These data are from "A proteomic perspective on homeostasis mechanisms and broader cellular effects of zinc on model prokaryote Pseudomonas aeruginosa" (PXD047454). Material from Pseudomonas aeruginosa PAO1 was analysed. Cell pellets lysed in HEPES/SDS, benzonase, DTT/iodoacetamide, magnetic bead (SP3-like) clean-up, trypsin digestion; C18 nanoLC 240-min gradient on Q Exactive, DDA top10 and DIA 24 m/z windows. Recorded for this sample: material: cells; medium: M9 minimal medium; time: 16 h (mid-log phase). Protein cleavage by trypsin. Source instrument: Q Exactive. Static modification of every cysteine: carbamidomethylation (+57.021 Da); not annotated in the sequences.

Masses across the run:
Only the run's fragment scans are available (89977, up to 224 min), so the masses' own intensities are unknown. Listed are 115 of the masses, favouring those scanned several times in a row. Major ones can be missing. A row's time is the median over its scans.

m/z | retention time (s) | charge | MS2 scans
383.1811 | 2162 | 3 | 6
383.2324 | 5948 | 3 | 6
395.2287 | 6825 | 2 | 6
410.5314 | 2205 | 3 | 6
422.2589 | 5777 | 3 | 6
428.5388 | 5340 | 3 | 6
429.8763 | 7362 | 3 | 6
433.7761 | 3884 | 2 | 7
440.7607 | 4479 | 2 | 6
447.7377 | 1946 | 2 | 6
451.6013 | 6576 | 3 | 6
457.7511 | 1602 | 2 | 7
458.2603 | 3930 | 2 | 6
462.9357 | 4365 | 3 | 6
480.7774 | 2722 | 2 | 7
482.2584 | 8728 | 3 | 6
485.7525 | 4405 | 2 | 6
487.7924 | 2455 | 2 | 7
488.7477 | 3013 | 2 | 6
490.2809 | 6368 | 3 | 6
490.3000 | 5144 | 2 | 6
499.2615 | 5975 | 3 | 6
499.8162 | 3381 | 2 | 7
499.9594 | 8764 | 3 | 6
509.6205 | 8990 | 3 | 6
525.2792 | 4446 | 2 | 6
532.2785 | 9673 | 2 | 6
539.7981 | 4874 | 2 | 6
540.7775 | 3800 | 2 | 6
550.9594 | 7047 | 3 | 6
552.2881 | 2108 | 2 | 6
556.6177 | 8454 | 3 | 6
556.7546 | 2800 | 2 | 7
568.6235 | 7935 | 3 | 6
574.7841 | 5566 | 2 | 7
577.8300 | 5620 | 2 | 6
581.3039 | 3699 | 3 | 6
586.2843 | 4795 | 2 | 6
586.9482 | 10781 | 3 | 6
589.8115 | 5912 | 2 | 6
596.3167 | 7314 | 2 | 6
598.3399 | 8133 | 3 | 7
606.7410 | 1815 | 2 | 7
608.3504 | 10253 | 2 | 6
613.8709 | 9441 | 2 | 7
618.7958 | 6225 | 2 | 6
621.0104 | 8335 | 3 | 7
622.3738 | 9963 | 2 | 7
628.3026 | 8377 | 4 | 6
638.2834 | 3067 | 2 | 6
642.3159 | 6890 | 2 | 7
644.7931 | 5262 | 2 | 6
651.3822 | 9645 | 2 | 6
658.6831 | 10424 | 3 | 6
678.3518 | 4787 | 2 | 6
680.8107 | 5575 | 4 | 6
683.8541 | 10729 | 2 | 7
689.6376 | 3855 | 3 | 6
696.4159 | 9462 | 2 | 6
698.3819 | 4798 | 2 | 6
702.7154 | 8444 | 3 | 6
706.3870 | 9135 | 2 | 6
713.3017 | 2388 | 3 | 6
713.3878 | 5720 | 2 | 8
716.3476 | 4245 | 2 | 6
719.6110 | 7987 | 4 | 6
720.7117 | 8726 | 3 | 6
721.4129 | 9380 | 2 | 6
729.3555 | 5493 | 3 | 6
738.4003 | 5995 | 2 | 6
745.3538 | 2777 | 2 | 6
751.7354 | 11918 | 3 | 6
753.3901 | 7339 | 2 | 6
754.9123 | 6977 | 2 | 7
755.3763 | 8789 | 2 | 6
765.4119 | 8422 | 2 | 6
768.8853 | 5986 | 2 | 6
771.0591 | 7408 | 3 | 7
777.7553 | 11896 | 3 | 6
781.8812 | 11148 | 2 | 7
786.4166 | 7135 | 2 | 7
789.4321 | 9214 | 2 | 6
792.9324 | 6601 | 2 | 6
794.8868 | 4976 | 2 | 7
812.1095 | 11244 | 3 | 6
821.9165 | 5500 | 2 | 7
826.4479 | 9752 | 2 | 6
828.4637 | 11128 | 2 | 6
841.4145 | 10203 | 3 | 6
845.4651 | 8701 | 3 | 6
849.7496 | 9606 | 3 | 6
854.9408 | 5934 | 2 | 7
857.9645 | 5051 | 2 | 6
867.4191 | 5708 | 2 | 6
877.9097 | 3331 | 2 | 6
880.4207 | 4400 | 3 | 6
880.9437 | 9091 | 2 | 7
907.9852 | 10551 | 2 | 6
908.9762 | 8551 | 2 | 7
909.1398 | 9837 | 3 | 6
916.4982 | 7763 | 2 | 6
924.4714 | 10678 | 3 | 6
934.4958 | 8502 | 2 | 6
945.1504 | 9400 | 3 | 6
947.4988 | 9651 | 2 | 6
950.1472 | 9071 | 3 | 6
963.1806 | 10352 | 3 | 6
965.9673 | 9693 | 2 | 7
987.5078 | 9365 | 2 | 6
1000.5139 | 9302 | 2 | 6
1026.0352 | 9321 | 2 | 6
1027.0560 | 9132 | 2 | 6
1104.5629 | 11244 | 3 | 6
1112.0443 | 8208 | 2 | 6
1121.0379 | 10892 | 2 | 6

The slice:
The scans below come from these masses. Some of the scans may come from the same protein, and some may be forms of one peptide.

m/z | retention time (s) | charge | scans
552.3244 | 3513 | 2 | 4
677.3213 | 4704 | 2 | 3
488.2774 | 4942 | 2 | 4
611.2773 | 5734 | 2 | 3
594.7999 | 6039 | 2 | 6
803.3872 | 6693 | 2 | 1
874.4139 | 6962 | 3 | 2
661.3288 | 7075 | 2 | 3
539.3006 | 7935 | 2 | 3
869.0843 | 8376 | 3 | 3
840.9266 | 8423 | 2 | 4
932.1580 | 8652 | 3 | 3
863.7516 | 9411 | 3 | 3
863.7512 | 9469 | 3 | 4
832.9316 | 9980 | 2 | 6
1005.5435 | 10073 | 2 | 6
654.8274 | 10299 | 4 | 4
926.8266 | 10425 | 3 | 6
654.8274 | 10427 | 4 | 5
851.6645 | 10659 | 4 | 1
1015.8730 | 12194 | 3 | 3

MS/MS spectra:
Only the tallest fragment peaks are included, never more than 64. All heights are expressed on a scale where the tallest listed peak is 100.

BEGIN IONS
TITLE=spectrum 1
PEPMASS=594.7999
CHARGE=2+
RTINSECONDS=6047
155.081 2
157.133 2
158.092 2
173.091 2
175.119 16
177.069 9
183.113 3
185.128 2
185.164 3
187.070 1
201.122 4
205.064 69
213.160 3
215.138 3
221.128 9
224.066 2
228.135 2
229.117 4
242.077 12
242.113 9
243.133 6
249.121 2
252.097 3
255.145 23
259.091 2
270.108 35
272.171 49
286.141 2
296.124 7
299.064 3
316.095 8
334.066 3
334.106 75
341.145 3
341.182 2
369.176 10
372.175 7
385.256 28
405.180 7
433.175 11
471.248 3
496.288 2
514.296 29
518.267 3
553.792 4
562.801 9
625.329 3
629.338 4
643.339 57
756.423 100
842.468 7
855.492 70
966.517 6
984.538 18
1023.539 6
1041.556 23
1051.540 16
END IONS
Assignments:
m/z 756.42: y6
m/z 334.11: b3
m/z 855.49: y7
m/z 205.06: b2
m/z 643.34: y5
m/z 272.17: y2
m/z 270.11: b3-CH4SO
m/z 514.30: y4
m/z 385.26: y3
m/z 1041.56: y9
m/z 255.15: y2-NH3
m/z 984.54: y8
m/z 175.12: y1
m/z 433.18: b4
m/z 369.18: b4-CH4SO
m/z 177.07: a2
m/z 562.80: parent-CH4SO++
m/z 316.10: b3-H2O
m/z 372.18: internal LEE
m/z 405.18: a4
m/z 243.13: internal LE
m/z 1023.54: y9-H2O
m/z 966.52: y8-H2O
m/z 229.12: internal EV
m/z 201.12: internal EV-CO
m/z 215.14: internal LE-CO
m/z 213.16: internal VL
m/z 625.33: y5-H2O
m/z 185.16: internal VL-CO
m/z 158.09: y1-NH3
m/z 496.29: y4-H2O
m/z 286.14: internal GEV
m/z 259.09: internal EE
m/z 187.07: internal GE
Rank 1: M[+15.9949]GEVLEEIPR 0.99

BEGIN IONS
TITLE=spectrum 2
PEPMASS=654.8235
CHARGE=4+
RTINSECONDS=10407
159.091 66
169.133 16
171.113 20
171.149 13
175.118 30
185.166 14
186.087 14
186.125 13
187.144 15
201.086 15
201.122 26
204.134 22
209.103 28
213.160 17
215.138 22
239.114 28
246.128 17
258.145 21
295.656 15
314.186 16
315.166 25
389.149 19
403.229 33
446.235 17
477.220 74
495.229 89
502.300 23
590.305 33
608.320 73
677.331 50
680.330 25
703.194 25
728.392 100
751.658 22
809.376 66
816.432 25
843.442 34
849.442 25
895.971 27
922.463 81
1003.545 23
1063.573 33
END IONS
Assignments:
m/z 495.23: b5
m/z 477.22: b5-H2O
m/z 608.32: b6
m/z 843.44: y16++
m/z 590.31: b6-H2O
m/z 403.23: y4
m/z 1063.57: y10
m/z 239.11: b5-H2O++
m/z 209.10: b2
m/z 315.17: y3-NH3
m/z 849.44: y8
m/z 502.30: y5
m/z 204.13: y2
m/z 446.24: internal FVAQ
m/z 295.66: b6-H2O++
m/z 186.13: y2-H2O
Rank 1: HAQGTICYTTSPVHTIEAFVAQGK 0.90

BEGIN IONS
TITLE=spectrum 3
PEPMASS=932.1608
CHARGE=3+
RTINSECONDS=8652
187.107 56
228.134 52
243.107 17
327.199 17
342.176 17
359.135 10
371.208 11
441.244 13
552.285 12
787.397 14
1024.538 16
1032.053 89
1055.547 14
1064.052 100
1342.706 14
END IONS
Assignments:
m/z 1064.05: y20++
m/z 1032.05: y20-CH4SO++
m/z 228.13: b2
m/z 327.20: b3
m/z 243.11: internal NQ
m/z 342.18: internal QVN
m/z 787.40: y7
m/z 1055.55: y20-NH3++
m/z 441.24: b4
m/z 552.29: b5-NH3
m/z 359.14: internal PGGM[+15.9949]
Rank 1: VQVNQVPGGM[+15.9949]ISNLANQLKEQGALNR 0.60; or something else 0.40

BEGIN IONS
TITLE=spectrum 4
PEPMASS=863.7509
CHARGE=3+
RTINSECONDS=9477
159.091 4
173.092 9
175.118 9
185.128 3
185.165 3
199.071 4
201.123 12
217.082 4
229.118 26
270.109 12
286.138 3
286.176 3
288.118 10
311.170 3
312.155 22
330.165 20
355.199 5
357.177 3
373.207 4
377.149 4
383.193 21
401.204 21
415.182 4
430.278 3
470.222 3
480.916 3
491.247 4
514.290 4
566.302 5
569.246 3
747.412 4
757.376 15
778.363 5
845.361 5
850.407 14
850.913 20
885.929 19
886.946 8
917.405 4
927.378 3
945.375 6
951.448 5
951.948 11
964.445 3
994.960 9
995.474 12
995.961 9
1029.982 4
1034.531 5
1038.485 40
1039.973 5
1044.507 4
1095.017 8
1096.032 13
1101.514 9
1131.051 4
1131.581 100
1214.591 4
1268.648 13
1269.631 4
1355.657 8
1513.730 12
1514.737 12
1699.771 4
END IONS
Assignments:
m/z 1131.58: y11
m/z 1038.49: y20++
m/z 229.12: b2
m/z 312.16: b3-H2O
m/z 383.19: b4-H2O
m/z 401.20: b4
m/z 330.17: b3
m/z 850.91: y16++ isotope
m/z 885.93: y17++
m/z 757.38: y15++
m/z 850.41: y16++
m/z 1268.65: y12
m/z 1514.74: y15 isotope
m/z 201.12: a2
m/z 1513.73: y15
m/z 270.11: internal DTA-H2O
m/z 288.12: internal DTA
m/z 175.12: y1
m/z 173.09: internal TA
m/z 994.96: y19++
m/z 1355.66: y13
m/z 1095.02: y21++
m/z 778.36: b15++
m/z 566.30: y11++
m/z 1034.53: y10
m/z 951.45: y18++
m/z 373.21: a4
m/z 377.15: internal SSMA
m/z 1029.98: y20-NH3++
m/z 199.07: internal DT-H2O
m/z 159.09: imm W
m/z 747.41: y7
m/z 514.29: b5
m/z 217.08: internal DT
m/z 185.13: internal AI
m/z 430.28: y4
m/z 286.18: internal TAI
Rank 1: IDTAISSMAWGTSHPGTESMVAALR 0.99

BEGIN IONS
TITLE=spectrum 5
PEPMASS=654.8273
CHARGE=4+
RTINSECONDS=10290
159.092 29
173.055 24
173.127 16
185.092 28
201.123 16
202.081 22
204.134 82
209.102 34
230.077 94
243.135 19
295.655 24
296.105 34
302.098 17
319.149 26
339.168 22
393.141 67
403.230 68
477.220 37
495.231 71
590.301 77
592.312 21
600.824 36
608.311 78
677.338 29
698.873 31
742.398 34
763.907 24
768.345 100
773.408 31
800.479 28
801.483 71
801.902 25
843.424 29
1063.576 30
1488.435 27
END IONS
Same precursor as scan 2, but 2 min earlier. Recurring here: scan 2's b2, b5, b6, y2, y4 and y10.
Assignments:
m/z 768.35: b7
m/z 204.13: y2
m/z 608.31: b6
m/z 590.30: b6-H2O
m/z 495.23: b5
m/z 403.23: y4
m/z 477.22: b5-H2O
m/z 600.82: y11++
m/z 209.10: b2
m/z 742.40: y14++
m/z 1063.58: y10
m/z 185.09: internal SP
m/z 319.15: b3-H2O
m/z 295.66: b6-H2O++
m/z 592.31: y11-NH3++
m/z 243.14: internal IE
Rank 1: HAQGTICYTTSPVHTIEAFVAQGK 0.90

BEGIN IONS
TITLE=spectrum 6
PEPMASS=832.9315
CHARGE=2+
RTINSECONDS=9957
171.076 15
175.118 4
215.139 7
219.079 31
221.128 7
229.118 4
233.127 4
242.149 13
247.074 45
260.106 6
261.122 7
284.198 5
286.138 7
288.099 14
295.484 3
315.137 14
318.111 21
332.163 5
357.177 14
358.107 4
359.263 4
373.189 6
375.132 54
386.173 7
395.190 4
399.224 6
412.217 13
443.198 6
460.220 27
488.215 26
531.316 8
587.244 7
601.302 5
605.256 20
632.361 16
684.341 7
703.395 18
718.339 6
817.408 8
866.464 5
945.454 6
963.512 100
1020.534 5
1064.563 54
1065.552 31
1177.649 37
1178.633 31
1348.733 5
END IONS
Assignments:
m/z 963.51: y9
m/z 1064.56: y10
m/z 375.13: b4
m/z 247.07: b2
m/z 1177.65: y11
m/z 219.08: a2
m/z 460.22: a5
m/z 488.22: b5
m/z 318.11: b3
m/z 605.26: internal PYATGD
m/z 703.40: y7
m/z 632.36: y6
m/z 242.15: internal AGL
m/z 531.32: y5
m/z 286.14: internal GDL
m/z 215.14: internal LT
m/z 684.34: b7-H2O
m/z 261.12: internal PY
m/z 373.19: internal MAGL
m/z 260.11: internal MAG
m/z 601.30: b6
m/z 866.46: y8
m/z 284.20: internal GLL
m/z 359.26: y3
m/z 229.12: internal DL
m/z 233.13: internal PY-CO
Rank 1: DMAGLLTPYATGDLVK 0.99

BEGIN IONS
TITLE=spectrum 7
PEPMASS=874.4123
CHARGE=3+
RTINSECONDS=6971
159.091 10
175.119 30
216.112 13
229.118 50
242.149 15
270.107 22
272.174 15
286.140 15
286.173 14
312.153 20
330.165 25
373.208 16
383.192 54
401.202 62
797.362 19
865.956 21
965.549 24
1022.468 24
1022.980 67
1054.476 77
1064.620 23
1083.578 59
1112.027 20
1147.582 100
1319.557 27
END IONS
Against scan 4, the neutral mass is about 31.98 Da heavier. Shared peaks include scan 4's b2, b3, b4 and y1. Moved by the same mass, divided by the ion's charge: scan 4's y20++ to 1054.48.
Assignments:
m/z 1147.58: y11
m/z 1054.48: y20++
m/z 401.20: b4
m/z 1083.58: y11-CH4SO
m/z 383.19: b4-H2O
m/z 229.12: b2
m/z 175.12: y1
m/z 330.17: b3
m/z 312.15: b3-H2O
m/z 373.21: y7-H2O++
m/z 242.15: internal VAA
m/z 286.17: internal TAI
m/z 159.09: imm W
Rank 1: IDTAISSM[+15.9949]AWGTSHPGTESM[+15.9949]VAALR 0.90

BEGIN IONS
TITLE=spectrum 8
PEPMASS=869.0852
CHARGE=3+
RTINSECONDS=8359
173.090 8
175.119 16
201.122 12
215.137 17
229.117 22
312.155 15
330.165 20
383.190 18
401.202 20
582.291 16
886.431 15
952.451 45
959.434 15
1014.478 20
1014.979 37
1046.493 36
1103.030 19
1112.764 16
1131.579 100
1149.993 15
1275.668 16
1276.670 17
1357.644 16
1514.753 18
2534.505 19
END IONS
Against scan 7, this peptide measures about 15.98 Da lighter. The peaks in common include scan 7's b2, b3, b4 and y1. Shifted by that mass, divided by the ion's charge: that scan's y11 to 1131.58, y20++ to 1046.49.
Assignments:
m/z 1131.58: y11
m/z 1014.98: y20-CH4SO++ isotope
m/z 1046.49: y20++
m/z 229.12: b2
m/z 1014.48: y20-CH4SO++
m/z 330.17: b3
m/z 401.20: b4
m/z 1103.03: y21++
m/z 383.19: b4-H2O
m/z 175.12: y1
m/z 312.16: b3-H2O
m/z 201.12: a2
m/z 173.09: internal TA
Rank 1: IDTAISSM[+15.9949]AWGTSHPGTESMVAALR 0.90

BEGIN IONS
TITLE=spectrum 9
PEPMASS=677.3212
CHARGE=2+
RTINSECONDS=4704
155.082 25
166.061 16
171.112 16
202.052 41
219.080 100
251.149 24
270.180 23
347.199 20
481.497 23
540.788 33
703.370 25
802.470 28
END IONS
Assignments:
m/z 219.08: b2
m/z 802.47: y8
m/z 155.08: b2-CH4SO
Rank 1: AM[+15.9949]ADM[+15.9949]GVDSIAIK 0.60; or something else 0.40

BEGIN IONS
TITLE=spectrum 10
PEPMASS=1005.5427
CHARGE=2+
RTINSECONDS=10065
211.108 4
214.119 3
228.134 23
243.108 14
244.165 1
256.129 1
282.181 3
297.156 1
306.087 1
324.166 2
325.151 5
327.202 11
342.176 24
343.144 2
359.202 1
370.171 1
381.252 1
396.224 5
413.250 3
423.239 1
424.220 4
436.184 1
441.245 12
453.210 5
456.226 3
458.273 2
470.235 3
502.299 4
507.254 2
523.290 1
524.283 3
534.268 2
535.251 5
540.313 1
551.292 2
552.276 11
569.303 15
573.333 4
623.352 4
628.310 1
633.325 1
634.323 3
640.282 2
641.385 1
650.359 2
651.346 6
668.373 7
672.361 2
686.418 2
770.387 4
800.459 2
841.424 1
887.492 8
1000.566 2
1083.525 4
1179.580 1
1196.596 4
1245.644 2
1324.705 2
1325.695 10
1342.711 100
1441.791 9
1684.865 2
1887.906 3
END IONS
Assignments:
m/z 1342.71: y13
m/z 342.18: internal QVN
m/z 228.13: b2
m/z 569.30: b5
m/z 243.11: internal NQ
m/z 441.25: b4
m/z 552.28: b5-NH3
m/z 327.20: b3
m/z 1325.70: y13-NH3
m/z 1441.79: y14
m/z 887.49: y8
m/z 668.37: b6
m/z 651.35: b6-NH3
m/z 502.30: y4
m/z 424.22: b4-NH3
m/z 211.11: b2-NH3
m/z 573.33: y5
m/z 413.25: a4
m/z 214.12: internal VN
m/z 470.24: internal QVNQ
m/z 456.23: internal PGGMI
m/z 551.29: b5-H2O
m/z 800.46: y7
m/z 1324.71: y13-H2O
m/z 650.36: b6-H2O
m/z 343.14: internal PGGM
m/z 686.42: y6
m/z 423.24: b4-H2O
Rank 1: VQVNQVPGGMISNLANQLK 0.99

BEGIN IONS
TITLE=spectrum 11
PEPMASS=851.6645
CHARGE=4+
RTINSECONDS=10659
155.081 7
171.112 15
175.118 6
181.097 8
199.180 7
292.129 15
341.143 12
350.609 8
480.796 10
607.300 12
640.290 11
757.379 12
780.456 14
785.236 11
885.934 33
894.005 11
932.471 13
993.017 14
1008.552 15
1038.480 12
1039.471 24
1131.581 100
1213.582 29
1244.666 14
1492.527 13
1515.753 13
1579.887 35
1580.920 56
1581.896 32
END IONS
Assignments:
m/z 1131.58: y11
m/z 885.93: y17++
m/z 1213.58: b12
m/z 171.11: b2
m/z 1038.48: y20++
m/z 757.38: y15++
m/z 607.30: b12++
m/z 175.12: y1
Rank 1: AVENGADRIDTAISSMAWGTSHPGTESMVAALR picked at isotope +2 0.60; or something else 0.40

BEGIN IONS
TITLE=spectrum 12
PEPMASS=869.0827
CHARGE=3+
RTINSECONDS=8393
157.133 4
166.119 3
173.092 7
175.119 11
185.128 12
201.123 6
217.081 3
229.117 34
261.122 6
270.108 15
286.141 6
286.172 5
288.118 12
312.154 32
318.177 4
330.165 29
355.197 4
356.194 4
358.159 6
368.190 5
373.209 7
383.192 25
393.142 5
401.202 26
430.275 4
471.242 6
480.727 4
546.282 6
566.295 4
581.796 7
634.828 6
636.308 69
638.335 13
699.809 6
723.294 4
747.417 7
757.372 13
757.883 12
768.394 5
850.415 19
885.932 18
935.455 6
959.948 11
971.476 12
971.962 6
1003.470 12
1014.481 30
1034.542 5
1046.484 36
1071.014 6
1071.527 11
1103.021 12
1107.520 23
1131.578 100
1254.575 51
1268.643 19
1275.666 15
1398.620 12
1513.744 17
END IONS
The same precursor as scan 8. The peaks in common include scan 8's b2, b3, b4, y1, y11, y20++ and y21++.
Assignments:
m/z 1131.58: y11
m/z 1046.48: y20++
m/z 229.12: b2
m/z 312.15: b3-H2O
m/z 1014.48: y20-CH4SO++
m/z 330.17: b3
m/z 401.20: b4
m/z 383.19: b4-H2O
m/z 1268.64: y12
m/z 850.42: y16++
m/z 885.93: y17++
m/z 1513.74: y15
m/z 270.11: internal DTA-H2O
m/z 757.37: y15++
m/z 185.13: internal AI
m/z 288.12: internal DTA
m/z 1103.02: y21++
m/z 175.12: y1
m/z 173.09: internal TA
m/z 747.42: y7
m/z 373.21: a4
m/z 201.12: a2
m/z 634.83: y12++
m/z 393.14: internal SSM[+15.9949]A
m/z 1034.54: y10
m/z 566.30: y11++
m/z 157.13: internal AI-CO
m/z 430.28: y4
m/z 217.08: internal DT
Rank 1: IDTAISSM[+15.9949]AWGTSHPGTESMVAALR 0.99

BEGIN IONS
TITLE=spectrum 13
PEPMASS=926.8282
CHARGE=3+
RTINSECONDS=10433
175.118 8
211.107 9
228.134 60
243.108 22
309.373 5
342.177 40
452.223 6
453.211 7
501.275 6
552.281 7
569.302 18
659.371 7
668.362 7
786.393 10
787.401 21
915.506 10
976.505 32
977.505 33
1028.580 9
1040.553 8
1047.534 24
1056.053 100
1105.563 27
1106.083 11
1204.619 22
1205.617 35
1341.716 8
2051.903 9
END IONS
Relative to scan 10, the neutral mass is about 768.39 Da heavier. Recurring here: that scan's b2 and b5. Moved by the same mass: that scan's y5 to 1341.72 (y12 here).
Assignments:
m/z 1056.05: y20++
m/z 228.13: b2
m/z 342.18: internal QVN
m/z 1047.53: y20-NH3++
m/z 243.11: internal NQ
m/z 787.40: y7
m/z 569.30: b5
m/z 915.51: y8
m/z 1028.58: y9
m/z 211.11: b2-NH3
m/z 1341.72: y12
m/z 175.12: y1
m/z 552.28: b5-NH3
Rank 1: VQVNQVPGGMISNLANQLKEQGALNR 0.90

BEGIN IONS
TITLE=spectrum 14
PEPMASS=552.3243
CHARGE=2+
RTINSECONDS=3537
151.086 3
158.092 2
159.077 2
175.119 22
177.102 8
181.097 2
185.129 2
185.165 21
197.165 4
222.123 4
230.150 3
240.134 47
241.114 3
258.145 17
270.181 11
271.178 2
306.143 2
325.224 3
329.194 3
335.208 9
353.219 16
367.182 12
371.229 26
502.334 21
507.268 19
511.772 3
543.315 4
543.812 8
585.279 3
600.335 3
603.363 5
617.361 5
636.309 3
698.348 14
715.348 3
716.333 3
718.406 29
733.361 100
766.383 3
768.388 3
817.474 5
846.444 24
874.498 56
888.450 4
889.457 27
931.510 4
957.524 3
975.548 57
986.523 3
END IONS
Assignments:
m/z 975.55: y9
m/z 874.50: y8
m/z 718.41: y6
m/z 175.12: y1
m/z 502.33: y4
m/z 543.81: parent-NH3++
m/z 617.36: y5
m/z 817.47: y7
m/z 543.32: parent-H2O++
m/z 600.34: y5-NH3
m/z 230.15: b2
m/z 158.09: y1-NH3
m/z 271.18: y2-NH3
Rank 1: KTGVTDTILR 0.99
Probably co-isolated: EKLPEGFQR (2+), giving b2 258.15, b3 371.23, y4 507.27, y5 636.31, y6 733.36, y7 846.44

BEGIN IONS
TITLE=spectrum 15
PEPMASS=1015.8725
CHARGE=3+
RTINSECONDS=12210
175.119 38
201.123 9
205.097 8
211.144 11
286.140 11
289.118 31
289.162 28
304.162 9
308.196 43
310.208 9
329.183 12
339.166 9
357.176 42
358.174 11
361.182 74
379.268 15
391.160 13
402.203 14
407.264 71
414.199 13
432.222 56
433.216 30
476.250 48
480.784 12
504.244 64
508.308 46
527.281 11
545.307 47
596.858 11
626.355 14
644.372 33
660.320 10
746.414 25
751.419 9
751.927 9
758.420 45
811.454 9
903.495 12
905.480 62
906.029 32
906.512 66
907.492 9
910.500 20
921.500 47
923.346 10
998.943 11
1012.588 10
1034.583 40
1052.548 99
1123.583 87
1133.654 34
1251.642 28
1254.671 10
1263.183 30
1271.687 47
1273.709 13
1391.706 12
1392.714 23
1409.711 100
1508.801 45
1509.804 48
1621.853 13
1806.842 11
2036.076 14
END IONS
Assignments:
m/z 1409.71: y13
m/z 1052.55: y9
m/z 1123.58: y10
m/z 361.18: y3
m/z 407.26: internal PPLV
m/z 504.24: b5
m/z 905.48: y8
m/z 432.22: y4
m/z 476.25: a5
m/z 1509.80: y14 isotope
m/z 1271.69: y24++
m/z 545.31: y5
m/z 508.31: internal PPLVT
m/z 758.42: y7
m/z 1508.80: y14
m/z 308.20: internal PPL
m/z 357.18: b4
m/z 175.12: y1
m/z 644.37: y6
m/z 1263.18: y24-NH3++
m/z 1251.64: y11
m/z 910.50: b9
m/z 626.36: y6-H2O
m/z 414.20: internal PTSQ
m/z 1621.85: y15
m/z 1391.71: y13-H2O
m/z 329.18: a4
m/z 527.28: internal PTSQI
m/z 358.17: internal GTQA
m/z 211.14: internal PL
m/z 286.14: internal DLG
m/z 339.17: b4-H2O
m/z 201.12: internal VT
m/z 304.16: y2
m/z 205.10: internal GF
Rank 1: ADLGFPPLVTPTSQIVGTQAFFNVLAGER 0.99

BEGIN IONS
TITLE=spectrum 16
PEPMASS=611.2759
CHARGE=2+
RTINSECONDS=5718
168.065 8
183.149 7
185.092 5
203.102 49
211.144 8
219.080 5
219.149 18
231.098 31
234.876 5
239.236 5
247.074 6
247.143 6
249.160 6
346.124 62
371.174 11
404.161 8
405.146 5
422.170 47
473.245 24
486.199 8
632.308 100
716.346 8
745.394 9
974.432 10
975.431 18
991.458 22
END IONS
Assignments:
m/z 632.31: y5
m/z 346.12: b3
m/z 203.10: a2
m/z 422.17: y3
m/z 231.10: b2
m/z 991.46: y8
m/z 371.17: internal PIC
m/z 974.43: y8-NH3
m/z 745.39: y6
m/z 486.20: internal PICD
m/z 404.16: y3-H2O
m/z 211.14: internal LP
m/z 183.15: internal LP-CO
m/z 247.07: internal DM
m/z 405.15: y3-NH3
m/z 219.08: internal DM-CO
Rank 1: TEDMLPICDK 0.99

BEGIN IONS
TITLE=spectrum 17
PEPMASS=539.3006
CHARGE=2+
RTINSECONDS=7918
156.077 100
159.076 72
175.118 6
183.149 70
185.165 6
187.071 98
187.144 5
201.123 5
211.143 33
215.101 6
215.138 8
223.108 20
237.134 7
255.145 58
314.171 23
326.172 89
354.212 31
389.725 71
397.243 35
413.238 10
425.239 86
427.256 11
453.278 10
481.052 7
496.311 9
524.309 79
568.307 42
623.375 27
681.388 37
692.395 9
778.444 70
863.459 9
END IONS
Assignments:
m/z 156.08: y1
m/z 187.07: b2
m/z 326.17: internal PLD
m/z 425.24: internal PLDV
m/z 524.31: internal PLDVV
m/z 159.08: a2
m/z 389.73: y7++
m/z 183.15: internal LP-CO
m/z 778.44: y7
m/z 255.15: y2
m/z 568.31: y5
m/z 681.39: y6
m/z 211.14: internal LP
m/z 354.21: y3
m/z 623.38: internal PLDVVV
m/z 314.17: internal DVV
m/z 427.26: internal LDVV
m/z 453.28: y4
m/z 413.24: internal DVVV
m/z 237.13: y2-H2O
m/z 215.10: internal DV
Rank 1: DALPLDVVVH 0.99

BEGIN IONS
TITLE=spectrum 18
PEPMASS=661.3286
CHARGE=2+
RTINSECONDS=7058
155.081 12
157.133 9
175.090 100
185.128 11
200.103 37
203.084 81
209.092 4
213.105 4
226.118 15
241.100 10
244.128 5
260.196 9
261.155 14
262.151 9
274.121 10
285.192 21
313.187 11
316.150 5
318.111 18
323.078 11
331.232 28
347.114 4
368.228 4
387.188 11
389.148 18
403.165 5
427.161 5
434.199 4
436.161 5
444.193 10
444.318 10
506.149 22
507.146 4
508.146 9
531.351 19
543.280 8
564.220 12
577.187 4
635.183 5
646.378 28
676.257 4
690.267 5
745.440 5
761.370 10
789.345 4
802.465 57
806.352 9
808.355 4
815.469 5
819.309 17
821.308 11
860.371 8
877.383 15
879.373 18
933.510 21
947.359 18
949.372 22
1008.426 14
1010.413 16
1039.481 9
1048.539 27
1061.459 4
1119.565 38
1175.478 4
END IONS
Assignments:
m/z 175.09: a2
m/z 203.08: b2
m/z 802.47: y8
m/z 1119.57: y11
m/z 331.23: y3
m/z 646.38: y6
m/z 1048.54: y10
m/z 933.51: y9
m/z 531.35: y5
m/z 389.15: b4
m/z 318.11: internal MAD
m/z 185.13: internal IA
m/z 387.19: internal DSIA
m/z 274.12: b3
m/z 444.32: y4
m/z 157.13: internal IA-CO
m/z 260.20: y2
m/z 403.17: internal DMGV
m/z 745.44: y7
m/z 316.15: internal DSI
Rank 1: AMADMGVDSIAIK 0.99

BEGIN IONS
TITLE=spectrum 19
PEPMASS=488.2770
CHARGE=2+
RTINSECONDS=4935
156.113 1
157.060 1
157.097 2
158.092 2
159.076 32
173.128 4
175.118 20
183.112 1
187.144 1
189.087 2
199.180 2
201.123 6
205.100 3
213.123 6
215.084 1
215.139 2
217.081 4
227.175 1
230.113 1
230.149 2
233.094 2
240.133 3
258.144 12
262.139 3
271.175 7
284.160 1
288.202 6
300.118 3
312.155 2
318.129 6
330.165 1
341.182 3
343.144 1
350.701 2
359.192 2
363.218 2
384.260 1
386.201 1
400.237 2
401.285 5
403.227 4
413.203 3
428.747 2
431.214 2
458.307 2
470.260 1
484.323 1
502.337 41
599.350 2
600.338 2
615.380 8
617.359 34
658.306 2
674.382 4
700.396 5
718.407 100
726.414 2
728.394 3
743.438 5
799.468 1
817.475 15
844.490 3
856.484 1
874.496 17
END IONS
Relative to scan 14, the neutral mass is about 128.09 Da lighter. Recurring here: scan 14's y1, y4, y5, y6, y7 and y8.
Assignments:
m/z 718.41: y6
m/z 502.34: y4
m/z 617.36: y5
m/z 159.08: b2
m/z 175.12: y1
m/z 874.50: y8
m/z 817.48: y7
m/z 258.14: b3
m/z 271.18: y2-NH3
m/z 201.12: internal VT
m/z 288.20: y2
m/z 318.13: internal TDT
m/z 401.29: y3
m/z 700.40: y6-H2O
m/z 217.08: internal TD
m/z 173.13: internal VT-CO
m/z 300.12: internal TDT-H2O
m/z 240.13: b3-H2O
m/z 341.18: b4-H2O
m/z 428.75: y8-H2O++
m/z 157.10: internal GV
m/z 431.21: internal TDTI
m/z 199.18: internal IL-CO
m/z 350.70: y6-H2O++
m/z 158.09: y1-NH3
m/z 599.35: y5-H2O
m/z 230.15: a3
m/z 359.19: b4
m/z 400.24: y7-H2O++
m/z 189.09: internal TD-CO
m/z 215.14: internal TI
m/z 600.34: y5-NH3
m/z 312.16: internal DTI-H2O
m/z 330.17: internal DTI
m/z 856.48: y8-H2O
m/z 227.18: internal IL
m/z 187.14: internal TI-CO
m/z 384.26: y3-NH3
m/z 484.32: y4-H2O
m/z 183.11: internal VT-H2O
m/z 799.47: y7-H2O
Rank 1: TGVTDTILR 0.99

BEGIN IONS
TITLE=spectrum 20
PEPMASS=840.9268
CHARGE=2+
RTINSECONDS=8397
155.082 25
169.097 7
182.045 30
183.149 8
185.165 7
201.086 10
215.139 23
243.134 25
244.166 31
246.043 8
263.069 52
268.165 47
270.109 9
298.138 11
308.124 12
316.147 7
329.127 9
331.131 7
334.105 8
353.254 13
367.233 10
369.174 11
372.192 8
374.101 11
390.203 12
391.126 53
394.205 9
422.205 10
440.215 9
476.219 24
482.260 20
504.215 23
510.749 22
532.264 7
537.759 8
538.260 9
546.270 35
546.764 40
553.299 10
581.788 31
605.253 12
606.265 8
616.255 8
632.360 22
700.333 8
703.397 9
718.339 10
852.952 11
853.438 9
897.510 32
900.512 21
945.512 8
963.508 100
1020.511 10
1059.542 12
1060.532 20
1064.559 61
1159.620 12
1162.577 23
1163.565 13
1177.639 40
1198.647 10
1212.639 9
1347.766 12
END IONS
Against scan 6, the neutral mass is about 15.99 Da heavier. Recurring here: scan 6's y6, y7, y9, y10 and y11. Moved by the same mass: that scan's b2 to 263.07, b3 to 334.11, b4 to 391.13, b5 to 504.22.
Assignments:
m/z 963.51: y9
m/z 1064.56: y10
m/z 391.13: b4
m/z 263.07: b2
m/z 1177.64: y11
m/z 476.22: a5
m/z 504.22: b5
m/z 632.36: y6
m/z 482.26: y9++
m/z 605.25: internal PYATGD
m/z 1347.77: y13
m/z 1159.62: y11-H2O
m/z 718.34: b7
m/z 553.30: b6-CH4SO
m/z 440.22: b5-CH4SO
m/z 703.40: y7
m/z 270.11: b3-CH4SO
m/z 334.11: b3
m/z 945.51: y9-H2O
m/z 700.33: b7-H2O
Rank 1: DM[+15.9949]AGLLTPYATGDLVK 0.99

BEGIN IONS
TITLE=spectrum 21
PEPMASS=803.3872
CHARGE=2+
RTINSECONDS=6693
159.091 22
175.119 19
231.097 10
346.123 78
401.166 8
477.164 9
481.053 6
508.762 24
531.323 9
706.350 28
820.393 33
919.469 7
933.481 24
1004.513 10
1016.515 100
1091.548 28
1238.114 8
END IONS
Against scan 16, this peptide measures about 384.22 Da heavier. Recurring here: that scan's b2 and b3. Shifted by that mass: scan 16's y5 to 1016.52 (y8 here).
Assignments:
m/z 1016.52: y8
m/z 346.12: b3
m/z 508.76: y8++
m/z 175.12: y1
m/z 231.10: b2
m/z 477.16: b4
m/z 531.32: y4
m/z 919.47: y7
Rank 1: TEDMLPICDKLDR 0.99

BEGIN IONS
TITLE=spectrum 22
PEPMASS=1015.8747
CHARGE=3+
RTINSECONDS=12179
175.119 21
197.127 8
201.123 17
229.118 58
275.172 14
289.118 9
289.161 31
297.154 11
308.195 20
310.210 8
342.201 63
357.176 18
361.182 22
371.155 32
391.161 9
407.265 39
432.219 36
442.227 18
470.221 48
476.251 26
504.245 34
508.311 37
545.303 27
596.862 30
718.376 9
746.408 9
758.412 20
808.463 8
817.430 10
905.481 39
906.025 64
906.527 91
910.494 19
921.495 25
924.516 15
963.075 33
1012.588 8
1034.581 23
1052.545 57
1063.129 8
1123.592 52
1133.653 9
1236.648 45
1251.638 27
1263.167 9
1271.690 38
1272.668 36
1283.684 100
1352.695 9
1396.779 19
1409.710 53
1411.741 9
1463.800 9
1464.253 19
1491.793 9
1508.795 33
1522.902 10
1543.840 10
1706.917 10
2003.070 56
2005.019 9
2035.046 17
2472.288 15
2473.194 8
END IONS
Same precursor as scan 15. Shared peaks include that scan's y7, y8, y9, y10, y11, y13, y14 and y24++.
Assignments:
m/z 1052.55: y9
m/z 1409.71: y13
m/z 1123.59: y10
m/z 407.27: internal PPLV
m/z 905.48: y8
m/z 1271.69: y24++
m/z 508.31: internal PPLVT
m/z 432.22: y4
m/z 504.25: b5
m/z 1508.80: y14
m/z 1251.64: y11
m/z 545.30: y5
m/z 476.25: a5
m/z 361.18: y3
m/z 175.12: y1
m/z 308.20: internal PPL
m/z 758.41: y7
m/z 910.49: b9
m/z 357.18: b4
m/z 2035.05: y19
m/z 1352.70: y12
m/z 1263.17: y24-NH3++
m/z 310.21: internal PLV
Rank 1: ADLGFPPLVTPTSQIVGTQAFFNVLAGER 0.99

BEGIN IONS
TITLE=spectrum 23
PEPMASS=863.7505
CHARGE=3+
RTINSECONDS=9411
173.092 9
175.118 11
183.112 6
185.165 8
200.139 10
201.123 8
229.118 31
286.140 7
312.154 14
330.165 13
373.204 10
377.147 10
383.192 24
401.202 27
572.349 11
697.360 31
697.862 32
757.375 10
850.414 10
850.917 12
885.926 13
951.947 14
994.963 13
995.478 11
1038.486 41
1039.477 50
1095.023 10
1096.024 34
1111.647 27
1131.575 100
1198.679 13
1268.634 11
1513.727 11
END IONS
Same precursor as scan 4. Shared peaks include scan 4's y12, y15, y15++, y16++, y17++, y19++, y20++ and y21++.
Assignments:
m/z 1131.58: y11
m/z 1038.49: y20++
m/z 229.12: b2
m/z 401.20: b4
m/z 383.19: b4-H2O
m/z 312.15: b3-H2O
m/z 885.93: y17++
m/z 994.96: y19++
m/z 330.17: b3
m/z 850.92: y16++ isotope
m/z 175.12: y1
m/z 1513.73: y15
m/z 1268.63: y12
m/z 1095.02: y21++
m/z 377.15: internal SSMA
m/z 757.38: y15++
m/z 850.41: y16++
m/z 373.20: a4
m/z 173.09: internal TA
m/z 201.12: a2
Rank 1: IDTAISSMAWGTSHPGTESMVAALR 0.90

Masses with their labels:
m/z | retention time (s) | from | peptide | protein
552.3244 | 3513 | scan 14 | KTGVTDTILR | Probable transcarboxylase subunit (Q9HTD1)
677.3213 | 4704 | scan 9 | AM[+15.9949]ADM[+15.9949]GVDSIAIK (uncertain) | Probable transcarboxylase subunit (Q9HTD1), if the peptide is right
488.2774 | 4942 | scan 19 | TGVTDTILR | Probable transcarboxylase subunit (Q9HTD1)
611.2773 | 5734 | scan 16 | TEDMLPICDK | Probable transcarboxylase subunit (Q9HTD1)
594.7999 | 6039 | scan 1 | M[+15.9949]GEVLEEIPR | Probable transcarboxylase subunit (Q9HTD1)
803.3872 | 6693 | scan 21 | TEDMLPICDKLDR | Probable transcarboxylase subunit (Q9HTD1)
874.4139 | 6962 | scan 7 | IDTAISSM[+15.9949]AWGTSHPGTESM[+15.9949]VAALR | Probable transcarboxylase subunit (Q9HTD1)
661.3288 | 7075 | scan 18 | AMADMGVDSIAIK | Probable transcarboxylase subunit (Q9HTD1)
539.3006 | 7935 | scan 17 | DALPLDVVVH | Probable transcarboxylase subunit (Q9HTD1)
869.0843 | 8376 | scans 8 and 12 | IDTAISSM[+15.9949]AWGTSHPGTESMVAALR | Probable transcarboxylase subunit (Q9HTD1)
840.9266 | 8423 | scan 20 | DM[+15.9949]AGLLTPYATGDLVK | Probable transcarboxylase subunit (Q9HTD1)
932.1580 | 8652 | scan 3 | VQVNQVPGGM[+15.9949]ISNLANQLKEQGALNR (uncertain) | Probable transcarboxylase subunit (Q9HTD1), if the peptide is right
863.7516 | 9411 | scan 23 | IDTAISSMAWGTSHPGTESMVAALR | Probable transcarboxylase subunit (Q9HTD1)
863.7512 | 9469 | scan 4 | IDTAISSMAWGTSHPGTESMVAALR | Probable transcarboxylase subunit (Q9HTD1)
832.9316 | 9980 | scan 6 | DMAGLLTPYATGDLVK | Probable transcarboxylase subunit (Q9HTD1)
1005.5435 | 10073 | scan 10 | VQVNQVPGGMISNLANQLK | Probable transcarboxylase subunit (Q9HTD1)
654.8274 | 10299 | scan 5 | HAQGTICYTTSPVHTIEAFVAQGK | Probable transcarboxylase subunit (Q9HTD1)
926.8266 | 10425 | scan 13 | VQVNQVPGGMISNLANQLKEQGALNR | Probable transcarboxylase subunit (Q9HTD1)
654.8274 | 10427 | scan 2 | HAQGTICYTTSPVHTIEAFVAQGK | Probable transcarboxylase subunit (Q9HTD1)
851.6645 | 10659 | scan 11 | AVENGADRIDTAISSMAWGTSHPGTESMVAALR picked at isotope +2 (uncertain) | Probable transcarboxylase subunit (Q9HTD1), if the peptide is right
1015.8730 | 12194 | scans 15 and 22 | ADLGFPPLVTPTSQIVGTQAFFNVLAGER | Probable transcarboxylase subunit (Q9HTD1)

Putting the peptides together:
- Scans 1, 2, 4, 5, 6, 7, 8, 10, 12, 13, 14, 15, 16, 17, 18, 19, 20, 21, 22 and 23: 13 peptides of Probable transcarboxylase subunit (PA5435, Q9HTD1). These scans cover residues 9-18, 31-43, 144-196, 200-209, 232-256, 297-332 and 335-363 of its 607 residues. Scans 3, 9 and 11 may belong here too.